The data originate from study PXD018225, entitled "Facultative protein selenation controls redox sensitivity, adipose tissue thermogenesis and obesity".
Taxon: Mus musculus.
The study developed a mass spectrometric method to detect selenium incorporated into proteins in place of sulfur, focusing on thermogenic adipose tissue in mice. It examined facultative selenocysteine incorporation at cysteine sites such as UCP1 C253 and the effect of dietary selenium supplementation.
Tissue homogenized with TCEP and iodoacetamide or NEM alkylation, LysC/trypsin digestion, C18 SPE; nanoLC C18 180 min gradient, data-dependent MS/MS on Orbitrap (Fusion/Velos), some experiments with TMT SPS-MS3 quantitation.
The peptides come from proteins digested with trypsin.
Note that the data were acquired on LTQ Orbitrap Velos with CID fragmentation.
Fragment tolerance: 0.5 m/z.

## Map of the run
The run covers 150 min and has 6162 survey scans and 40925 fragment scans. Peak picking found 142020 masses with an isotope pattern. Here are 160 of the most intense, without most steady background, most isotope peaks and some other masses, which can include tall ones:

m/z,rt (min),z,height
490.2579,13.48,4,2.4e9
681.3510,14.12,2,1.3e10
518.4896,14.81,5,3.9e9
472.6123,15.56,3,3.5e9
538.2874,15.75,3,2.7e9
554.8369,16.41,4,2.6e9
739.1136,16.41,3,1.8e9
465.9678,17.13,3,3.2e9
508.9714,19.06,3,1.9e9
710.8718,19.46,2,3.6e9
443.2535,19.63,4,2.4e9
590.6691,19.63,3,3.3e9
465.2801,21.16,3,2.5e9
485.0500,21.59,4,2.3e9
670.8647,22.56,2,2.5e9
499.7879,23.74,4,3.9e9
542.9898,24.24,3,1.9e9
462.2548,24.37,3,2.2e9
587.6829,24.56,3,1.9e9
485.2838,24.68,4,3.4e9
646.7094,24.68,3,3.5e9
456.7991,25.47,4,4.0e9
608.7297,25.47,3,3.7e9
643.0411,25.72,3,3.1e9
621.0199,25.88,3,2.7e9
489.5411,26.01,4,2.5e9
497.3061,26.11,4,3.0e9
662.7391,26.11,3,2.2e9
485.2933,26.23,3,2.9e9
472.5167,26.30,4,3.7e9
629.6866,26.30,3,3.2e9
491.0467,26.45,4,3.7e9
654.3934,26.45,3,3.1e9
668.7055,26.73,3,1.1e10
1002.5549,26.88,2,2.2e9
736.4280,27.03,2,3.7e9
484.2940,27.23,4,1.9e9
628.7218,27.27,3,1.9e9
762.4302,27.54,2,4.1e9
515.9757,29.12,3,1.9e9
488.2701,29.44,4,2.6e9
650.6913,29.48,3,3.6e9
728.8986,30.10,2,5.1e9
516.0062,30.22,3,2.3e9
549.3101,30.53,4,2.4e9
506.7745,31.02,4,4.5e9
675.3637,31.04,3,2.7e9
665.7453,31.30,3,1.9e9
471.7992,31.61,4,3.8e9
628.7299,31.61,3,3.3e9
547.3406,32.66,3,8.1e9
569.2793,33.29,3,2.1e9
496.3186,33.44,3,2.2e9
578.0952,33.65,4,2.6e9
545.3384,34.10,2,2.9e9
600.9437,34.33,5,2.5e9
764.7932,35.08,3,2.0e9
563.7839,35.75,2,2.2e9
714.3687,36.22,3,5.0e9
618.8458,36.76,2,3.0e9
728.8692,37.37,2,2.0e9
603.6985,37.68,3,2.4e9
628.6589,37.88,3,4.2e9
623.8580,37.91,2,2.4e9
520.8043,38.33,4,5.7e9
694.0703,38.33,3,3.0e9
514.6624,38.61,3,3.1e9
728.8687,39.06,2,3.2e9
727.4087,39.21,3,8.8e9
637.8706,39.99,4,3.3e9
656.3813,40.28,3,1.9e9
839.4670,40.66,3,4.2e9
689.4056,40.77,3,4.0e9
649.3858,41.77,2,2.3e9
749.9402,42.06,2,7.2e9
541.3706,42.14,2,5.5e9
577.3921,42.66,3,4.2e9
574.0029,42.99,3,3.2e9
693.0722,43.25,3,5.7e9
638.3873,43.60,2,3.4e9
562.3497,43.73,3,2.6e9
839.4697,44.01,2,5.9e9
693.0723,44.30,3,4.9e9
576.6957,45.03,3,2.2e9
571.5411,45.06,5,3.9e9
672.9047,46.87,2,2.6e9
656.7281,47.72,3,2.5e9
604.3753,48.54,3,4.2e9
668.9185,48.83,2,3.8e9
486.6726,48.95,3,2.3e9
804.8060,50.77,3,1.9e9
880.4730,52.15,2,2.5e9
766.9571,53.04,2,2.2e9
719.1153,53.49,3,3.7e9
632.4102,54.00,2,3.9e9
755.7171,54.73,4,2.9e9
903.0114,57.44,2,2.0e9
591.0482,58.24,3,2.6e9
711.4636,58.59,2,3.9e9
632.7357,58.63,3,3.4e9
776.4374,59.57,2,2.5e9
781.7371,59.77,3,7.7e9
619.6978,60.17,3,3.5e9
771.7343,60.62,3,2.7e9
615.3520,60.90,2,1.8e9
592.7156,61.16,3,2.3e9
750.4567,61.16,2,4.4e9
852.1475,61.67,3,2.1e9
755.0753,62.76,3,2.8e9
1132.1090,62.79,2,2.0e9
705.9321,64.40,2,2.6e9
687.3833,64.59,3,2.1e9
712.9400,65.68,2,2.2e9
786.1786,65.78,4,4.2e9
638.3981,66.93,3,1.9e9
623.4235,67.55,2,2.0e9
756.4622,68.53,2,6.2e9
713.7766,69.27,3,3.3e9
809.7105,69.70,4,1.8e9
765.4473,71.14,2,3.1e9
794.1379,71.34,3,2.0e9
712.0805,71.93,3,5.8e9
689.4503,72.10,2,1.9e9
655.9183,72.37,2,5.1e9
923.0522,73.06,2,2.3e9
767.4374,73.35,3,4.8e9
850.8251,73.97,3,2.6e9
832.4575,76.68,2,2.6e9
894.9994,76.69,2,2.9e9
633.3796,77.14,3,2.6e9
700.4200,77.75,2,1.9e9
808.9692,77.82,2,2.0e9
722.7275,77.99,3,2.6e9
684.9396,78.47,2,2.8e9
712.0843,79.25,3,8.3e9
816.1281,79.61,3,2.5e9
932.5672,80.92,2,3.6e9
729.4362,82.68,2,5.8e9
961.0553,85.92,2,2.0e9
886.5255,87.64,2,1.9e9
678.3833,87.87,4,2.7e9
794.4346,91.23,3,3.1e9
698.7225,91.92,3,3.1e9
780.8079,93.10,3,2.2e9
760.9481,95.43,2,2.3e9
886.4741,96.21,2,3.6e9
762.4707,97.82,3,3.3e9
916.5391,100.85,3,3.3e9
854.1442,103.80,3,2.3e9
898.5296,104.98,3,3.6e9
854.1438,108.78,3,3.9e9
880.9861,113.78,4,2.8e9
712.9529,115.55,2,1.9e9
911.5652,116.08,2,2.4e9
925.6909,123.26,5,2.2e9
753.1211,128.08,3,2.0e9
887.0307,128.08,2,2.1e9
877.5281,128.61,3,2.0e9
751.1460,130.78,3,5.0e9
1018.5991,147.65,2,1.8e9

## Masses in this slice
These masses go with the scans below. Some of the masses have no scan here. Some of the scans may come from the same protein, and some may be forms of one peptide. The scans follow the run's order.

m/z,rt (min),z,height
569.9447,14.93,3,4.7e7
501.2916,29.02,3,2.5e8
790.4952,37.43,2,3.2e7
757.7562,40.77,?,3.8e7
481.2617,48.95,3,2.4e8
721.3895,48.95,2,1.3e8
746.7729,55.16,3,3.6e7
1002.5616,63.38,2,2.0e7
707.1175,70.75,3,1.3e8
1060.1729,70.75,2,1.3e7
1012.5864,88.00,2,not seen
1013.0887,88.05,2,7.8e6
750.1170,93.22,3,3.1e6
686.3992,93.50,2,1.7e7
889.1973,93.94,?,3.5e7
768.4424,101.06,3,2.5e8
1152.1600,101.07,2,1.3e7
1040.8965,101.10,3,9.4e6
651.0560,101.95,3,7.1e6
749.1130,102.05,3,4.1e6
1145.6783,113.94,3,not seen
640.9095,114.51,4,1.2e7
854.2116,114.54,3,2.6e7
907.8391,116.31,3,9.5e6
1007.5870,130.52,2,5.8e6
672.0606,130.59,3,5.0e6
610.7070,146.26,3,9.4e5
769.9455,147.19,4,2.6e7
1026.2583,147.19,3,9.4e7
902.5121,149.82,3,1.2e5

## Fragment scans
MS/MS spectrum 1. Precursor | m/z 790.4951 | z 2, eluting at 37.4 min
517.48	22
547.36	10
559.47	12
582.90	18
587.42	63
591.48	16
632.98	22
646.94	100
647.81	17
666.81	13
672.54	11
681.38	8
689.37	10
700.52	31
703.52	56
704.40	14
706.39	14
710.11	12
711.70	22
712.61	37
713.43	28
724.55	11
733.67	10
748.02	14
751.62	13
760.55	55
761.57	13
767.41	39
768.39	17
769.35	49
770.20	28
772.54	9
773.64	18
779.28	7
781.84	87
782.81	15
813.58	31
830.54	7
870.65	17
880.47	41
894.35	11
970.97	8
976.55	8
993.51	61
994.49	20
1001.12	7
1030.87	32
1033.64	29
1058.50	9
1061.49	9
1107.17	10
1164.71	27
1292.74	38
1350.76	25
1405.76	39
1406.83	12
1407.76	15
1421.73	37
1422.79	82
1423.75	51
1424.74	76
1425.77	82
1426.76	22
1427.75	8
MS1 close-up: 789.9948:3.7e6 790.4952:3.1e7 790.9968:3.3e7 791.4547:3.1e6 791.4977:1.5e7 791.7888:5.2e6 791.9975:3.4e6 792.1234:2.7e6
Candidate: [TMT6plex]-K[TMT6plex]ILGYMQLR (confidence 0.99)
What each peak is:
* 547.36 = y4
* 767.41 = y6
* 880.47 = y7
* 993.51 = y8
* 587.42 = b1
* 700.52 = b2
* 813.58 = b3
* 870.65 = b4
* 1033.64 = b5
* 517.48 = b5^2
* 1164.71 = b6
* 582.90 = b6^2
* 1292.74 = b7
* 646.94 = b7^2
* 1405.76 = b8
* 703.52 = b8^2
* 976.55 = y8-NH3
* 559.47 = a1
* 672.54 = a2
* 781.84 = prec-H2O^2
* 768.39 = y6+i
* 994.49 = y8+i
* 1406.83 = b8+i

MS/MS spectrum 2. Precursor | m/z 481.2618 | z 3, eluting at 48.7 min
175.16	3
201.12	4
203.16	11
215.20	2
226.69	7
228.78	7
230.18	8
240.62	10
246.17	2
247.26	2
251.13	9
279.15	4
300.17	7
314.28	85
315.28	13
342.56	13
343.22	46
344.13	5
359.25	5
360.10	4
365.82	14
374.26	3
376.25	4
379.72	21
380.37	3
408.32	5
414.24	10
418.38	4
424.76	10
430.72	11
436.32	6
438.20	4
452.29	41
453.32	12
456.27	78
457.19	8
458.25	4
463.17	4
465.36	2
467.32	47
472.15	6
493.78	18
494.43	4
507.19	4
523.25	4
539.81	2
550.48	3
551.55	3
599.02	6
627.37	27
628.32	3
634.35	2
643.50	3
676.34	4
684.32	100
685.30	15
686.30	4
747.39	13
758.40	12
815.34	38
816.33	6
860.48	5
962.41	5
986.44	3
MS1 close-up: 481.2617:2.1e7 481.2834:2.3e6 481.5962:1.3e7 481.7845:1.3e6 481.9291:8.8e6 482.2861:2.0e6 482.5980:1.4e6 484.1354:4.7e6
Candidate: [TMT6plex]-IHFMC[Nethylmaleimide]PLAR (confidence 0.99)
What each peak is:
* 175.16 = y1
* 246.17 = y2
* 359.25 = y3
* 456.27 = y4
* 228.78 = y4^2
* 684.32 = y5
* 342.56 = y5^2
* 815.34 = y6
* 408.32 = y6^2
* 962.41 = y7
* 550.48 = y8^2
* 343.22 = b1
* 240.62 = b2^2
* 627.37 = b3
* 314.28 = b3^2
* 758.40 = b4
* 379.72 = b4^2
* 986.44 = b5
* 493.78 = b5^2
* 634.35 = b8^2
* 452.29 = a2
* 457.19 = y4+i
* 628.32 = b3+i
* 685.30 = y5+i
* 816.33 = y6+i

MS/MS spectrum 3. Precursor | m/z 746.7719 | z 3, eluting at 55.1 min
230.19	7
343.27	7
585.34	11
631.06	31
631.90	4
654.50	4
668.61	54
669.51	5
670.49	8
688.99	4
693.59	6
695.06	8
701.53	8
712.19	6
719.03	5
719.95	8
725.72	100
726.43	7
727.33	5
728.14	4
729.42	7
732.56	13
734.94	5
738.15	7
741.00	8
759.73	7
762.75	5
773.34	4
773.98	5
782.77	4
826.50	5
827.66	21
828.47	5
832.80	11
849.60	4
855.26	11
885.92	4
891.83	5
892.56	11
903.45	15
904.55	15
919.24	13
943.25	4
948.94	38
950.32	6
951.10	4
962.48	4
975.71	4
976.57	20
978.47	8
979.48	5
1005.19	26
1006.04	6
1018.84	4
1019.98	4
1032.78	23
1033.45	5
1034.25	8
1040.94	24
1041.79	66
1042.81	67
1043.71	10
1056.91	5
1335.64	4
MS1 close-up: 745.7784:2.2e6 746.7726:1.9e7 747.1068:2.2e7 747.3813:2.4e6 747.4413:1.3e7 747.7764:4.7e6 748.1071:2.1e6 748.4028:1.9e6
Candidate: [TMT6plex]-LLEYTEK[TMT6plex]PLYQNLR (confidence 0.99)
What each peak is:
* 903.45 = y7
* 631.06 = y8^2
* 827.66 = y11^2
* 948.94 = y13^2
* 343.27 = b1
* 585.34 = b3
* 849.60 = b5
* 978.47 = b6
* 1335.64 = b7
* 668.61 = b7^2
* 773.34 = b9^2
* 855.26 = b10^2
* 919.24 = b11^2
* 1032.78 = b13^2
* 741.00 = prec-H2O^3
* 979.48 = b6+i

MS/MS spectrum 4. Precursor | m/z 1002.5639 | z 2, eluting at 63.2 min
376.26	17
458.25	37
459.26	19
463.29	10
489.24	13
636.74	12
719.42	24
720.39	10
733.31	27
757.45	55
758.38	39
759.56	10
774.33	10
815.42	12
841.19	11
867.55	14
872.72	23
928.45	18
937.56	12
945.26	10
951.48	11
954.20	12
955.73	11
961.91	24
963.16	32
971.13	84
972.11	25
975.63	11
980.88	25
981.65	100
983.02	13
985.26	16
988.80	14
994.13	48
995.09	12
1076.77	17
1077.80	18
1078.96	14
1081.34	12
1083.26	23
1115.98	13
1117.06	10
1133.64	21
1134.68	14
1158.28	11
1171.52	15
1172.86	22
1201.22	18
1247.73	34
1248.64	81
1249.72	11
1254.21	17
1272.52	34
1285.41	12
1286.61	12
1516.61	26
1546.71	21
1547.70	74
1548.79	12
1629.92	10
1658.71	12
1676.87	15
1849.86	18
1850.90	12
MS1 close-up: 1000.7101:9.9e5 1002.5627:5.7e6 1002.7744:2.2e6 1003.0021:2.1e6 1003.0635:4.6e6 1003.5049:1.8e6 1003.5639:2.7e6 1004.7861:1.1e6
Candidate: [TMT6plex]-VEPSDNGPLFTELK[TMT6plex] (confidence 0.65); or other (confidence 0.35)
What each peak is:
* 376.26 = y1
* 489.24 = y2
* 719.42 = y4
* 1076.77 = y7
* 1133.64 = y8
* 1247.73 = y9
* 1546.71 = y12
* 458.25 = b2
* 757.45 = b5
* 928.45 = b7
* 720.39 = y4+i
* 1134.68 = y8+i

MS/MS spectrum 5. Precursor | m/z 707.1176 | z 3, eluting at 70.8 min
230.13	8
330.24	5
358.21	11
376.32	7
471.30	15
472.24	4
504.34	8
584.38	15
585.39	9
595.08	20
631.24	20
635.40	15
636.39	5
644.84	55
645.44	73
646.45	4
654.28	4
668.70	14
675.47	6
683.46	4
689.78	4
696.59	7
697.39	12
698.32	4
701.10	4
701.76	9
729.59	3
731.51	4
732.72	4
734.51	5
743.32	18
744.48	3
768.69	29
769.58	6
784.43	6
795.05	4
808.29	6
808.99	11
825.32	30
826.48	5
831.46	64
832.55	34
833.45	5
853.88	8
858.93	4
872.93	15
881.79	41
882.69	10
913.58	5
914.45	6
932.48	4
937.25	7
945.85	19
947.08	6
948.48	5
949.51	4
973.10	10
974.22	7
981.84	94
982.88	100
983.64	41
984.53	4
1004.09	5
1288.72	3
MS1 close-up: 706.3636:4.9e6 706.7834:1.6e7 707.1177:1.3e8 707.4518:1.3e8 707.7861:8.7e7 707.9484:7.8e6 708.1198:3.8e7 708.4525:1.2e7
Candidate: [TMT6plex]-QLLLSFK[TMT6plex]PVMQK[TMT6plex] (confidence 0.99)
What each peak is:
* 376.32 = y1
* 504.34 = y2
* 635.40 = y3
* 831.46 = y5
* 595.08 = y6^2
* 668.70 = y7^2
* 768.69 = y9^2
* 825.32 = y10^2
* 881.79 = y11^2
* 358.21 = b1
* 471.30 = b2
* 584.38 = b3
* 697.39 = b4
* 784.43 = b5
* 1288.72 = b7
* 644.84 = b7^2
* 743.32 = b9^2
* 808.99 = b10^2
* 913.58 = b6-H2O
* 330.24 = a1
* 472.24 = b2+i
* 636.39 = y3+i
* 698.32 = b4+i
* 832.55 = y5+i

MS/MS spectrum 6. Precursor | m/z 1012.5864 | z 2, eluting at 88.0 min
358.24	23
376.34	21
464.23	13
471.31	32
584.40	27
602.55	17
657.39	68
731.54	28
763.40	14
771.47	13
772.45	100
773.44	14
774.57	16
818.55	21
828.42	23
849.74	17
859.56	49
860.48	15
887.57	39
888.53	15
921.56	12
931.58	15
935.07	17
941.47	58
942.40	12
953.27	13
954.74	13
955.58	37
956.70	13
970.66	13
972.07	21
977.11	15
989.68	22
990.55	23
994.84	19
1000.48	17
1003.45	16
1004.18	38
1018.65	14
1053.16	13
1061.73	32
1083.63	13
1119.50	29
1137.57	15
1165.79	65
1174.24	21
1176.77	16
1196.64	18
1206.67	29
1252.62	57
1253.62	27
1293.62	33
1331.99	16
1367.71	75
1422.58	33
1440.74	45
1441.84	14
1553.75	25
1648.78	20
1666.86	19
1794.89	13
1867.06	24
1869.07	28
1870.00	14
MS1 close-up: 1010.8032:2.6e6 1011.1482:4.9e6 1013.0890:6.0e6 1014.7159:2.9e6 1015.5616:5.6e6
Candidate: [TMT6plex]-QIIFSSLFSPQGNK[TMT6plex] (confidence 0.99)
What each peak is:
* 376.34 = y1
* 772.45 = y5
* 859.56 = y6
* 1119.50 = y8
* 1206.67 = y9
* 1293.62 = y10
* 1440.74 = y11
* 1553.75 = y12
* 1666.86 = y13
* 358.24 = b1
* 471.31 = b2
* 584.40 = b3
* 731.54 = b4
* 818.55 = b5
* 1018.65 = b7
* 1165.79 = b8
* 1252.62 = b9
* 1648.78 = b13
* 657.39 = y4-H2O
* 887.57 = b6-H2O
* 1000.48 = b7-H2O
* 1003.45 = prec-H2O^2
* 773.44 = y5+i
* 860.48 = y6+i
* 1253.62 = b9+i
* 1441.84 = y11+i

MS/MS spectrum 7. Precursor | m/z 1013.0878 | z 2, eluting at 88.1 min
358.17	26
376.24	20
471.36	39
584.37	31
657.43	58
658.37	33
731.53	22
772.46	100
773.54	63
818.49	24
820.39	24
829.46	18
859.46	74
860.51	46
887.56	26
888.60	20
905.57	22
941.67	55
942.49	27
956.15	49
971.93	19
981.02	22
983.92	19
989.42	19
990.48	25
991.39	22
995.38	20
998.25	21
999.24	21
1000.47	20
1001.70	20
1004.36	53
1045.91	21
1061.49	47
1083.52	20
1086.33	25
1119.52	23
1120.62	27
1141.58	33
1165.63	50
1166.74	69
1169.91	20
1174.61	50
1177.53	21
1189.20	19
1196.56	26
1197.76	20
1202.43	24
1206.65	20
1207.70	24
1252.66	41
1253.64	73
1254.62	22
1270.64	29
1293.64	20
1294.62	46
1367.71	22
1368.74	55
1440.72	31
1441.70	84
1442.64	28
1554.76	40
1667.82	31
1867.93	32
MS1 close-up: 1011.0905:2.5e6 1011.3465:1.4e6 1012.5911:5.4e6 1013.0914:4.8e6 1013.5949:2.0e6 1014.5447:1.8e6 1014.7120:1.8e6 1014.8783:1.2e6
Candidate: [TMT6plex]-QIIFSSLFSPQGNK[TMT6plex] picked at isotope +1 (confidence 0.98)
What each peak is:
* 376.24 = y1
* 772.46 = y5
* 859.46 = y6
* 1119.52 = y8
* 1206.65 = y9
* 1293.64 = y10
* 1440.72 = y11
* 358.17 = b1
* 471.36 = b2
* 584.37 = b3
* 731.53 = b4
* 818.49 = b5
* 905.57 = b6
* 1165.63 = b8
* 1252.66 = b9
* 657.43 = y4-H2O
* 989.42 = y7-NH3
* 887.56 = b6-H2O
* 1004.36 = prec-NH3^2
* 658.37 = y4-H2O+i
* 773.54 = y5+i
* 860.51 = y6+i

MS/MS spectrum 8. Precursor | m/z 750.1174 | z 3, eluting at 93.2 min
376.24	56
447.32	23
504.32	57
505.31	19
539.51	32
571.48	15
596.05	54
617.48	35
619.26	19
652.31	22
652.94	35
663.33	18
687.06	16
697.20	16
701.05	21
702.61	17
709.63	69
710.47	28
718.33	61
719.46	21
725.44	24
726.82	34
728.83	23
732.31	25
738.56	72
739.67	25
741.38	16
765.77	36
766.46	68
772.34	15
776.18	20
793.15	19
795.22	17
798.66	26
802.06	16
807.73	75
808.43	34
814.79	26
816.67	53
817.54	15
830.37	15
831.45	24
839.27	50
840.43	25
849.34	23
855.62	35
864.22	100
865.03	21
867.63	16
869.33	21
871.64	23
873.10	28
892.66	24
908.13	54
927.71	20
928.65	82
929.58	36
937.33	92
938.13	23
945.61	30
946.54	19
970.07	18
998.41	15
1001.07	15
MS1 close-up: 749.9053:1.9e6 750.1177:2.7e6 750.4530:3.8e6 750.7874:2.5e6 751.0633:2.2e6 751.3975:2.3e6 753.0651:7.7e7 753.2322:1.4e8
Candidate: [TMT6plex]-AVQHC[Nethylmaleimide]LALLNLTLQK[TMT6plex] (confidence 0.95)
What each peak is:
* 376.24 = y1
* 504.32 = y2
* 617.48 = y3
* 718.33 = y4
* 831.45 = y5
* 945.61 = y6
* 447.32 = b5^2
* 539.51 = b7^2
* 596.05 = b8^2
* 652.31 = b9^2
* 709.63 = b10^2
* 765.77 = b11^2
* 816.67 = b12^2
* 873.10 = b13^2
* 937.33 = b14^2
* 505.31 = y2+i
* 719.46 = y4+i
* 946.54 = y6+i

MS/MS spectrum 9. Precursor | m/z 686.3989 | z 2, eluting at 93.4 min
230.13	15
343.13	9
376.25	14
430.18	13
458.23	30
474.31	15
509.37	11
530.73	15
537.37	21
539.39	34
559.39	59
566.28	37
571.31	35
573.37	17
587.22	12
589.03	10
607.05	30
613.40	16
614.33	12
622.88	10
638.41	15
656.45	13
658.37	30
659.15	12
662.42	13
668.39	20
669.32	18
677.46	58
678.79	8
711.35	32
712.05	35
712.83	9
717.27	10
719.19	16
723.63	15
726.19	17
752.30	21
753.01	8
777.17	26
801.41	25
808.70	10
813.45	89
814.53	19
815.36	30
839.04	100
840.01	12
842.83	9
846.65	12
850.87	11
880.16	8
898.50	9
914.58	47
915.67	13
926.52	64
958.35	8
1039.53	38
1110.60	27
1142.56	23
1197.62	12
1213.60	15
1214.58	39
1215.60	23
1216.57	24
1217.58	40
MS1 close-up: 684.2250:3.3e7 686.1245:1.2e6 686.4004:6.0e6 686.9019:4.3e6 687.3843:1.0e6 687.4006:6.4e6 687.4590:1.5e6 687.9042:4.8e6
Candidate: [TMT6plex]-C[Nethylmaleimide]LIEILASR (confidence 0.99)
What each peak is:
* 559.39 = y5
* 801.41 = y7
* 914.58 = y8
* 458.23 = b1
* 571.31 = b2
* 813.45 = b4
* 926.52 = b5
* 1039.53 = b6
* 1110.60 = b7
* 1197.62 = b8
* 430.18 = a1
* 656.45 = a3
* 898.50 = a5
* 677.46 = prec-H2O^2
* 814.53 = b4+i
* 915.67 = y8+i

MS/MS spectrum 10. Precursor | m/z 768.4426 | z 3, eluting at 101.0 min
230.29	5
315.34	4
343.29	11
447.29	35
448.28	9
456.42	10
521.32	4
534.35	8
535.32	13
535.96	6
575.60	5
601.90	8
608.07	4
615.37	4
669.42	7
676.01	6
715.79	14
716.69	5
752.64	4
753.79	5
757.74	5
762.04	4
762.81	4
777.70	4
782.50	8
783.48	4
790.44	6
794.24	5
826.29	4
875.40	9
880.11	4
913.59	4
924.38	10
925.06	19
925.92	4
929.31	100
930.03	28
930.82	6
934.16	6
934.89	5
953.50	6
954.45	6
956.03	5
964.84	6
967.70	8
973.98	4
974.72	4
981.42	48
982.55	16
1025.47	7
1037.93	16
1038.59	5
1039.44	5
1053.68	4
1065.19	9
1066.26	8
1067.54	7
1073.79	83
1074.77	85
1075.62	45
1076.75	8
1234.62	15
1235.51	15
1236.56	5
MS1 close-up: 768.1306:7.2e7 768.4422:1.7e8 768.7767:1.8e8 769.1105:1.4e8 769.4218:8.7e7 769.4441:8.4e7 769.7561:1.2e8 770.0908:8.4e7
Candidate: [TMT6plex]-LIVNLMRPLAYC[Nethylmaleimide]DAK[TMT6plex] (confidence 0.99)
What each peak is:
* 447.29 = y2
* 790.44 = y4
* 953.50 = y5
* 1234.62 = y8
* 875.40 = y12^2
* 924.38 = y13^2
* 981.42 = y14^2
* 343.29 = b1
* 456.42 = b2
* 669.42 = b4
* 782.50 = b5
* 913.59 = b6
* 535.32 = b7^2
* 676.01 = b10^2
* 929.31 = b13^2
* 315.34 = a1
* 448.28 = y2+i
* 783.48 = b5+i

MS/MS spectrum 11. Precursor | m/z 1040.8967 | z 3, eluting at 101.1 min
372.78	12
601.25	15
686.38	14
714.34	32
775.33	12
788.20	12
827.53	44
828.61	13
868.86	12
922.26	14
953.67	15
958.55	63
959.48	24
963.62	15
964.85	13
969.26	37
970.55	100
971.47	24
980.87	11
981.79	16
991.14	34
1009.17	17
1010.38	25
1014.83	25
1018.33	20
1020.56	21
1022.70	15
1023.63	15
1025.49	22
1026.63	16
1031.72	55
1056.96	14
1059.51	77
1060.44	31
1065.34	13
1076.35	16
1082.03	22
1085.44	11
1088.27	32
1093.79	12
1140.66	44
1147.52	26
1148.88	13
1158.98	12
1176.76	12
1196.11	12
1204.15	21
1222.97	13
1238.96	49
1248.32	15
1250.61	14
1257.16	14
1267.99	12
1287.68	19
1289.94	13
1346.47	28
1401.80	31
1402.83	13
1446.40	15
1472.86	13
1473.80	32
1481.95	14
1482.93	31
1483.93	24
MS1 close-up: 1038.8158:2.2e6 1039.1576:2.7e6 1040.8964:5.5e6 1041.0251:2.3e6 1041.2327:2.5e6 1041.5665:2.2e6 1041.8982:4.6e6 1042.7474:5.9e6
Candidate: [TMT6plex]-AENGLLMTPC[Nethylmaleimide]YTANFVAPEVLK[TMT6plex]R (confidence 0.99)
What each peak is:
* 372.78 = y4^2
* 970.55 = y6
* 1140.66 = y8
* 1287.68 = y9
* 1401.80 = y10
* 1472.86 = y11
* 868.86 = y13^2
* 1031.72 = y15^2
* 1082.03 = y16^2
* 1147.52 = y17^2
* 1204.15 = y18^2
* 1346.47 = y21^2
* 601.25 = b4
* 714.34 = b5
* 827.53 = b6
* 958.55 = b7
* 1059.51 = b8
* 991.14 = b15^2
* 1238.96 = b20^2
* 1473.80 = b22^2
* 1023.63 = y7-H2O
* 686.38 = a5
* 828.61 = b6+i
* 959.48 = b7+i
* 971.47 = y6+i
* 1060.44 = b8+i
* 1402.83 = y10+i

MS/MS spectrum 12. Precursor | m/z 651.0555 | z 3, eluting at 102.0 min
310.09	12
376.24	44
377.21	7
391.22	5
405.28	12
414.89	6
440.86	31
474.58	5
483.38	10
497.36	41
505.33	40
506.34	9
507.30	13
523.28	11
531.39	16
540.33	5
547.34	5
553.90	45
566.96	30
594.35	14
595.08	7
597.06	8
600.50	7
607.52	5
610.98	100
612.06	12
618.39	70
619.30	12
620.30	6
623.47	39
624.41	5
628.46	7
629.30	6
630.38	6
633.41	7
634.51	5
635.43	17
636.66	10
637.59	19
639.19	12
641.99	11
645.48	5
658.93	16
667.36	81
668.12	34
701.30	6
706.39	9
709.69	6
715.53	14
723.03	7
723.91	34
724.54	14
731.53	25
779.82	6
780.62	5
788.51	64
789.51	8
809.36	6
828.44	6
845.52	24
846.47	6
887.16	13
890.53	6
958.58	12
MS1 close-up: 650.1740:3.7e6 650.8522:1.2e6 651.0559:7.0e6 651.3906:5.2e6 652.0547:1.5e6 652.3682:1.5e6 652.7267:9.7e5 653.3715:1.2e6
Candidate: [TMT6plex]-TC[Nethylmaleimide]LHAILNILEK[TMT6plex] (confidence 0.99)
What each peak is:
* 376.24 = y1
* 505.33 = y2
* 618.39 = y3
* 731.53 = y4
* 845.52 = y5
* 958.58 = y6
* 809.36 = b4
* 405.28 = b4^2
* 440.86 = b5^2
* 497.36 = b6^2
* 553.90 = b7^2
* 610.98 = b8^2
* 667.36 = b9^2
* 723.91 = b10^2
* 788.51 = b11^2
* 377.21 = y1+i
* 506.34 = y2+i
* 619.30 = y3+i
* 846.47 = y5+i

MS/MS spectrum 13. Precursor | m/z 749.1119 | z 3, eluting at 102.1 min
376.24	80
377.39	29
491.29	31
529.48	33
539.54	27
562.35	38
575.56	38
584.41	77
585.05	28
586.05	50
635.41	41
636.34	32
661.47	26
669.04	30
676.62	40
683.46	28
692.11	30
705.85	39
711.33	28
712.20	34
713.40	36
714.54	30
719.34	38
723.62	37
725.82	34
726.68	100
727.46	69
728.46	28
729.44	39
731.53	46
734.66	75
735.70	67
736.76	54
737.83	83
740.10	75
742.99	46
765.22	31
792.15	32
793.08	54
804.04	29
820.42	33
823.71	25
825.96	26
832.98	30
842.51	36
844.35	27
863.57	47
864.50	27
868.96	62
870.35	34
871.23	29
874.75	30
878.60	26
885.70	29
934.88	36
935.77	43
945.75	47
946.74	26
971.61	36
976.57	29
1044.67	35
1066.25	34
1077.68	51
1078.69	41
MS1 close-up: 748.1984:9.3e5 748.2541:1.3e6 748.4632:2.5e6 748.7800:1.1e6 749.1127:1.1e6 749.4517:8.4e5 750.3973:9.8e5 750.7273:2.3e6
Candidate: [TMT6plex]-LFFILLTPAN[Deamidated]HSVADK[TMT6plex] (confidence 0.85); or other (confidence 0.15)
What each peak is:
* 376.24 = y1
* 491.29 = y2
* 562.35 = y3
* 661.47 = y4
* 885.70 = y6
* 585.05 = y9^2
* 692.11 = y11^2
* 878.60 = y14^2
* 863.57 = b5
* 976.57 = b6
* 1077.68 = b7
* 539.54 = b7^2
* 793.08 = b12^2
* 842.51 = b13^2
* 935.77 = b15^2
* 635.41 = y10^2 or y15^3
* 377.39 = y1+i
* 864.50 = b5+i
* 1078.69 = b7+i

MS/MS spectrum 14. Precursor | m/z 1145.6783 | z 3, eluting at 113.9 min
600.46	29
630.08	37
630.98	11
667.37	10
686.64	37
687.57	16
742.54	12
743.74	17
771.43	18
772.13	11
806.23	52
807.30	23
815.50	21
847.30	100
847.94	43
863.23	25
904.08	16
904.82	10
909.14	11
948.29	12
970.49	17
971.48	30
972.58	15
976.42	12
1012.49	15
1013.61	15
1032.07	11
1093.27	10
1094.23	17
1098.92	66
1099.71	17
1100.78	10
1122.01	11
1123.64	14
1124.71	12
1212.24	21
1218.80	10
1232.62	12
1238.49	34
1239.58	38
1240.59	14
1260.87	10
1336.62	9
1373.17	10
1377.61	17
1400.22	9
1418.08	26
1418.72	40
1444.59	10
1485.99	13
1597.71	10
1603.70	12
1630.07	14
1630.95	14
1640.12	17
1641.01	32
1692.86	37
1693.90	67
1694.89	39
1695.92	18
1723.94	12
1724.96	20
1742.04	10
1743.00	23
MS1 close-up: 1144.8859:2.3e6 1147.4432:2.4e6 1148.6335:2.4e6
Candidate: [TMT6plex]-K[TMT6plex]LQ[Deamidated]GIMELLGSIPK[TMT6plex]PEPVTDVSAPAR (confidence 0.75); or [TMT6plex]-K[TMT6plex]LQGIMELLGSIPK[TMT6plex]PEPVTDVSAPAR picked at isotope +1 (confidence 0.05); or other (confidence 0.20)
Either deamidation, or the instrument picked a heavier isotope.
What each peak is (first sequence):
* 600.46 = y6
* 1012.49 = y10
* 1238.49 = y12
* 1692.86 = y14
* 847.30 = y14^2
* 1032.07 = y18^2
* 1218.80 = y21^2
* 1485.99 = b9
* 743.74 = b9^2
* 772.13 = b10^2
* 1630.07 = b11
* 815.50 = b11^2
* 1743.00 = b12
* 1098.92 = b14^2
* 1212.24 = b16^2
* 1260.87 = b17^2
* 1418.72 = b20^2
* 1724.96 = b12-H2O

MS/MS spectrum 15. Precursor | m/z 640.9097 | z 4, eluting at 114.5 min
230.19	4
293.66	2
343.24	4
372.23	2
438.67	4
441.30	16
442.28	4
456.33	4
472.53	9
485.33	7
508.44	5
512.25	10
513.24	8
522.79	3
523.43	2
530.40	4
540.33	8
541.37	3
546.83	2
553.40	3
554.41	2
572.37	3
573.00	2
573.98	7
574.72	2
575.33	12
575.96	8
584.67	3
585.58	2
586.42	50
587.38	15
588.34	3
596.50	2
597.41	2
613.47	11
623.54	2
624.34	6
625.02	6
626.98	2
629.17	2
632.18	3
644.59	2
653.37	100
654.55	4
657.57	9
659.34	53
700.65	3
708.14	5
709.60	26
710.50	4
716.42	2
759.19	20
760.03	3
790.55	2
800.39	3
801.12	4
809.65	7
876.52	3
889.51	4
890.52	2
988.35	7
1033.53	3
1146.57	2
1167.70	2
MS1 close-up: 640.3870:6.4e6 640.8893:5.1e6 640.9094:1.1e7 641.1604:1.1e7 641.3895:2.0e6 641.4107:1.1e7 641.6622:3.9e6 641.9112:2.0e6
Candidate: [TMT6plex]-GLVSGFVSGITGIVTK[TMT6plex]PIK[TMT6plex] (confidence 0.99)
What each peak is:
* 657.57 = y8^2
* 708.14 = y9^2
* 659.34 = y15^3
* 790.55 = b6
* 889.51 = b7
* 1033.53 = b9
* 1146.57 = b10
* 573.98 = b10^2
* 624.34 = b11^2
* 653.37 = b12^2
* 709.60 = b13^2
* 809.65 = b15^2
* 372.23 = a2
* 472.53 = y4^2 or y9^3
* 586.42 = y3 or b4
* 759.19 = b14^2 or y18^3
* 890.52 = b7+i

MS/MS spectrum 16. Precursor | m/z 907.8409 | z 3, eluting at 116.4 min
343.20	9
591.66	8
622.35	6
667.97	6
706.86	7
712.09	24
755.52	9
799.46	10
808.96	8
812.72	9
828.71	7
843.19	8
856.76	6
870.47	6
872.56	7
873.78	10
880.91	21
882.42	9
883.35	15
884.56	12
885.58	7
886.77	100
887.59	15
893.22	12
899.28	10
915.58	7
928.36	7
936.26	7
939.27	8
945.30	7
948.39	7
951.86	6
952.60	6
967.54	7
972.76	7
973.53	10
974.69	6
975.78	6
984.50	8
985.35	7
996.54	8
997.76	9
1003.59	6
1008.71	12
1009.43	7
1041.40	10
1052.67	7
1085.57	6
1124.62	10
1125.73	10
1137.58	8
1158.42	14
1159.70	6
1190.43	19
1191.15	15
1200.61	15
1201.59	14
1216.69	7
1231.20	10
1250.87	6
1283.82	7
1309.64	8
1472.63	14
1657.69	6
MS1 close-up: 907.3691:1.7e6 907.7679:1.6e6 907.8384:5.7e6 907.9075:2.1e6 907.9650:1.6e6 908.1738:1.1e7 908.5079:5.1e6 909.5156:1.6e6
Candidate: [TMT6plex]-LPSLDQLQGQLVGGLTHLM[Oxidation]AQTR (confidence 0.99)
What each peak is:
* 872.56 = y7
* 973.53 = y8
* 1200.61 = y11
* 706.86 = y13^2
* 799.46 = y15^2
* 984.50 = y18^2
* 1190.43 = y22^2
* 343.20 = b1
* 755.52 = b5
* 883.35 = b6
* 996.54 = b7
* 1124.62 = b8
* 1309.64 = b10
* 712.09 = b11^2
* 1159.70 = b20^2
* 1041.40 = y19^2 or b18-H2O^2
* 974.69 = y8+i
* 1201.59 = y11+i

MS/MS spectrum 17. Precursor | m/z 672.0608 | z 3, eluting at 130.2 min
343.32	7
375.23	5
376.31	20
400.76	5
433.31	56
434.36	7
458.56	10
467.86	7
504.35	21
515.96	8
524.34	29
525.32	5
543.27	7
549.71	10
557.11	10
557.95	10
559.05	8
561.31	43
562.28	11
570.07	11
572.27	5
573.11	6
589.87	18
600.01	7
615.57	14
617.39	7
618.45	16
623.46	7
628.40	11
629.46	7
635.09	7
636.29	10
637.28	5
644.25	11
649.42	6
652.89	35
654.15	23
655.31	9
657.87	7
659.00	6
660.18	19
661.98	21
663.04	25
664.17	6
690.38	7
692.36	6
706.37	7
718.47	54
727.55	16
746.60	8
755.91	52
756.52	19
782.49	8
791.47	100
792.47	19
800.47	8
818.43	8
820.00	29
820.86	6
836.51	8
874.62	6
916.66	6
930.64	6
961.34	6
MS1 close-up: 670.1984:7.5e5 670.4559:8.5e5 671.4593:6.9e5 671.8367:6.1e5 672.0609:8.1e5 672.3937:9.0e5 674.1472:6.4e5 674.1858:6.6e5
Candidate: [TMT6plex]-LPPVLANLMGSMGAGK[TMT6plex] (confidence 0.99)
What each peak is:
* 376.31 = y1
* 433.31 = y2
* 504.35 = y3
* 561.31 = y4
* 692.36 = y5
* 343.32 = b1
* 636.29 = b4
* 524.34 = b8^2
* 589.87 = b9^2
* 661.98 = b11^2
* 727.55 = b12^2
* 755.91 = b13^2
* 791.47 = b14^2
* 820.00 = b15^2
* 818.43 = y7-H2O
* 916.66 = b7-H2O
* 652.89 = b11-H2O^2
* 718.47 = b12-H2O^2
* 618.45 = b10^2 or b4-H2O
* 434.36 = y2+i
* 562.28 = y4+i
* 637.28 = b4+i

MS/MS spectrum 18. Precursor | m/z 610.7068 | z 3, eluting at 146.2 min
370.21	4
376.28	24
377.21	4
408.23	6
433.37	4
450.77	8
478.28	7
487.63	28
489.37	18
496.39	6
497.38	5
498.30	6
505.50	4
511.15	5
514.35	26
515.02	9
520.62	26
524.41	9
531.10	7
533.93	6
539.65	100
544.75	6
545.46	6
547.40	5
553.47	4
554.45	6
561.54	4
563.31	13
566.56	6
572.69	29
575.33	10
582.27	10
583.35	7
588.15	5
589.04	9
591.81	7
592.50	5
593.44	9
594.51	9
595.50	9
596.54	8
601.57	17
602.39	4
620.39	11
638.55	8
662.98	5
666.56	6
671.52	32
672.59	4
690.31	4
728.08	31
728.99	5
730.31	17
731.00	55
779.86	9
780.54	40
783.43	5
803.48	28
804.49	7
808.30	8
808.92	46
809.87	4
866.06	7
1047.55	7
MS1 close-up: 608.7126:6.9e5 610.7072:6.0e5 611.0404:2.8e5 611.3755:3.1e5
Candidate: [TMT6plex]-IVTFIPFYMIK[TMT6plex] (confidence 0.90)
What each peak is:
* 376.28 = y1
* 489.37 = y2
* 620.39 = y3
* 783.43 = y4
* 514.35 = y6^2
* 690.31 = b4
* 803.48 = b5
* 1047.55 = b7
* 524.41 = b7^2
* 671.52 = b9^2
* 728.08 = b10^2
* 377.21 = y1+i
* 804.49 = b5+i

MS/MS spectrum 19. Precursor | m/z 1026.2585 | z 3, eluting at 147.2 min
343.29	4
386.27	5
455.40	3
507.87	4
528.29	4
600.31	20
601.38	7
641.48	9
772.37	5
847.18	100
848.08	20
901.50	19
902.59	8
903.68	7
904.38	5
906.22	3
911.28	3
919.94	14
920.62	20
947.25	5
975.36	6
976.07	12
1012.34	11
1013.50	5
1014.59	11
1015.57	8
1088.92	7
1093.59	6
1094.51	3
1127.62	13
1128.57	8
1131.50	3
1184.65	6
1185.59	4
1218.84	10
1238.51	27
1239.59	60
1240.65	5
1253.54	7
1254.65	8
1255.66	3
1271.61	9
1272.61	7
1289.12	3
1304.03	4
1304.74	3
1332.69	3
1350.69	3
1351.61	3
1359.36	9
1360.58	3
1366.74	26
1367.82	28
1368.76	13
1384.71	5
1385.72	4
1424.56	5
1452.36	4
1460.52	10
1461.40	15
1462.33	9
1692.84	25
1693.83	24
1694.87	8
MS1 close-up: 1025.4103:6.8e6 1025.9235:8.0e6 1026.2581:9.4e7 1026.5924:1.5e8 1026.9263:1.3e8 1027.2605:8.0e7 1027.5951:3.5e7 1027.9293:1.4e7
Candidate: [TMT6plex]-LQGIMELLGSIPK[TMT6plex]PEPVTDVSAPAR (confidence 0.99)
What each peak is:
* 600.31 = y6
* 1012.34 = y10
* 1238.51 = y12
* 1692.84 = y14
* 847.18 = y14^2
* 947.25 = y16^2
* 975.36 = y17^2
* 1088.92 = y19^2
* 1218.84 = y21^2
* 528.29 = b3
* 641.48 = b4
* 772.37 = b5
* 901.50 = b6
* 1014.59 = b7
* 1127.62 = b8
* 1184.65 = b9
* 1271.61 = b10
* 1384.71 = b11
* 919.94 = b13^2
* 1239.59 = b19^2
* 1254.65 = b10-NH3
* 1366.74 = b11-H2O
* 601.38 = y6+i
* 902.59 = b6+i
* 1013.50 = y10+i
* 1015.57 = b7+i
* 1128.57 = b8+i
* 1185.59 = b9+i
* 1255.66 = b10-NH3+i
* 1272.61 = b10+i
* 1385.72 = b11+i
* 1693.83 = y14+i

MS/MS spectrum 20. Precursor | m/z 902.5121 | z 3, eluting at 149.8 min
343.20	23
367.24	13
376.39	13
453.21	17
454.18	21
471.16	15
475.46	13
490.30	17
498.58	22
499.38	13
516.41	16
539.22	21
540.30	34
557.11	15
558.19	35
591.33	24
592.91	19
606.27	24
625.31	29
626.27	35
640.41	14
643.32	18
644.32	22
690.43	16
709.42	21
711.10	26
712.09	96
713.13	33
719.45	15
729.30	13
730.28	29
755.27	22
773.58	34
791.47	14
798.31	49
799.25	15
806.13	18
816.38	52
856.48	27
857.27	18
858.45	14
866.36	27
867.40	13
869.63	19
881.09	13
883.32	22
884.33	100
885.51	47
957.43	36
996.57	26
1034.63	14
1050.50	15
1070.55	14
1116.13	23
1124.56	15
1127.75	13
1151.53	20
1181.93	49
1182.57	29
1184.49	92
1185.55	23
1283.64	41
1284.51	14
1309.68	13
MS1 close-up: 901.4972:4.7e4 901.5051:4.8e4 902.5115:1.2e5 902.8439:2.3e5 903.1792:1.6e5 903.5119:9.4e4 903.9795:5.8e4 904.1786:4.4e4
Relative to scan 16, the neutral mass is about 15.99 Da lighter. The peaks in common include scan 16's b1, b7, b10 and b11^2. Moved by the same mass, divided by the ion's charge: scan 16's b20^2 to 1151.53, y7 to 856.48, y8 to 957.43, y11 to 1184.49, y15^2 to 791.47.
Candidate: [TMT6plex]-LPSLDQLQGQLVGGLTHLMAQTR (confidence 0.99)
What each peak is:
* 606.27 = y5
* 719.45 = y6
* 856.48 = y7
* 957.43 = y8
* 1070.55 = y9
* 1184.49 = y11
* 592.91 = y11^2
* 1283.64 = y12
* 791.47 = y15^2
* 1181.93 = y22^2
* 343.20 = b1
* 640.41 = b4
* 996.57 = b7
* 1309.68 = b10
* 712.09 = b11^2
* 1050.50 = b18^2
* 1116.13 = b19^2
* 1151.53 = b20^2
* 1124.56 = b8 or y21-H2O^2
* 1185.55 = y11+i
* 1284.51 = y12+i

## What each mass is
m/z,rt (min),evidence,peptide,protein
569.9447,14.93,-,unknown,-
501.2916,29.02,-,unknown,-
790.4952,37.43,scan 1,[TMT6plex]-K[TMT6plex]ILGYMQLR,Mtnd1
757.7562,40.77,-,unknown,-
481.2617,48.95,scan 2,[TMT6plex]-IHFMC[Nethylmaleimide]PLAR,Tex264
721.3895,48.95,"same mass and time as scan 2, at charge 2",[TMT6plex]-IHFMC[Nethylmaleimide]PLAR,Tex264
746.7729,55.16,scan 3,[TMT6plex]-LLEYTEK[TMT6plex]PLYQNLR,Vrk1
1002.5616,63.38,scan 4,[TMT6plex]-VEPSDNGPLFTELK[TMT6plex] (uncertain),"Vrk1, if the peptide is right"
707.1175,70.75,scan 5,[TMT6plex]-QLLLSFK[TMT6plex]PVMQK[TMT6plex],Eif4g2
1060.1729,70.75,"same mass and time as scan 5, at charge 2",[TMT6plex]-QLLLSFK[TMT6plex]PVMQK[TMT6plex],Eif4g2
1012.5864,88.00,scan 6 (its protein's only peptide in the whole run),[TMT6plex]-QIIFSSLFSPQGNK[TMT6plex],Ints15 (rests on one peptide)
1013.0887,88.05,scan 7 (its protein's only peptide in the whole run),[TMT6plex]-QIIFSSLFSPQGNK[TMT6plex] picked at isotope +1,Ints15 (rests on one peptide)
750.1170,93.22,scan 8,[TMT6plex]-AVQHC[Nethylmaleimide]LALLNLTLQK[TMT6plex],Nup205
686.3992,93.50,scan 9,[TMT6plex]-C[Nethylmaleimide]LIEILASR,Anxa6 (or a close relative)
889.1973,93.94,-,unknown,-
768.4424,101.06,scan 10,[TMT6plex]-LIVNLMRPLAYC[Nethylmaleimide]DAK[TMT6plex],Anxa6
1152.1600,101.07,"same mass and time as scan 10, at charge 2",[TMT6plex]-LIVNLMRPLAYC[Nethylmaleimide]DAK[TMT6plex],Anxa6
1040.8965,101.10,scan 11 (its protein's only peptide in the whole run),[TMT6plex]-AENGLLMTPC[Nethylmaleimide]YTANFVAPEVLK[TMT6plex]R,Rps6ka3 (or a close relative) (rests on one peptide)
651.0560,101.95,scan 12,[TMT6plex]-TC[Nethylmaleimide]LHAILNILEK[TMT6plex],Nup205
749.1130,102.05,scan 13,[TMT6plex]-LFFILLTPAN[Deamidated]HSVADK[TMT6plex],Vps13a
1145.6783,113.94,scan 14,[TMT6plex]-K[TMT6plex]LQ[Deamidated]GIMELLGSIPK[TMT6plex]PEPVTDVSAPAR (uncertain),"Vps13a, if the peptide is right"
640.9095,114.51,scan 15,[TMT6plex]-GLVSGFVSGITGIVTK[TMT6plex]PIK[TMT6plex],Vps13a
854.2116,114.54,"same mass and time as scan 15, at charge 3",[TMT6plex]-GLVSGFVSGITGIVTK[TMT6plex]PIK[TMT6plex],Vps13a
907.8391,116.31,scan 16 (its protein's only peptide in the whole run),[TMT6plex]-LPSLDQLQGQLVGGLTHLM[Oxidation]AQTR,Mrpl10 (rests on one peptide)
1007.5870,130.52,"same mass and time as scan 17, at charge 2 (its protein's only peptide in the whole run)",[TMT6plex]-LPPVLANLMGSMGAGK[TMT6plex],Ppp1r10 (rests on one peptide)
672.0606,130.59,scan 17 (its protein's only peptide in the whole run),[TMT6plex]-LPPVLANLMGSMGAGK[TMT6plex],Ppp1r10 (rests on one peptide)
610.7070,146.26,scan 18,[TMT6plex]-IVTFIPFYMIK[TMT6plex],Vps13a
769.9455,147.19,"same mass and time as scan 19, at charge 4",[TMT6plex]-LQGIMELLGSIPK[TMT6plex]PEPVTDVSAPAR,Vps13a
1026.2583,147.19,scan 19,[TMT6plex]-LQGIMELLGSIPK[TMT6plex]PEPVTDVSAPAR,Vps13a
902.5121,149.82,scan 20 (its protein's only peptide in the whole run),[TMT6plex]-LPSLDQLQGQLVGGLTHLMAQTR,Mrpl10 (rests on one peptide)

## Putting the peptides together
- Scans 8 and 12: 2 peptides of MKIAA0225 protein (Nup205, Q6ZQG1). These scans cover residues 904-918 and 1090-1101 of its 2067 residues.
- Scans 9 and 10: 2 peptides of Annexin A6 (Anxa6, P14824). These scans cover residues 85-99 and 114-122 of its 673 residues. 1 of the peptides could also come from a close relative.
- Scans 13, 15, 18 and 19: 4 peptides of Intermembrane lipid transfer protein VPS13A (Vps13a, Q5H8C4). These scans cover residues 780-804, 1931-1946, 2301-2311 and 2958-2976 of its 3166 residues. Scan 14 may belong here too.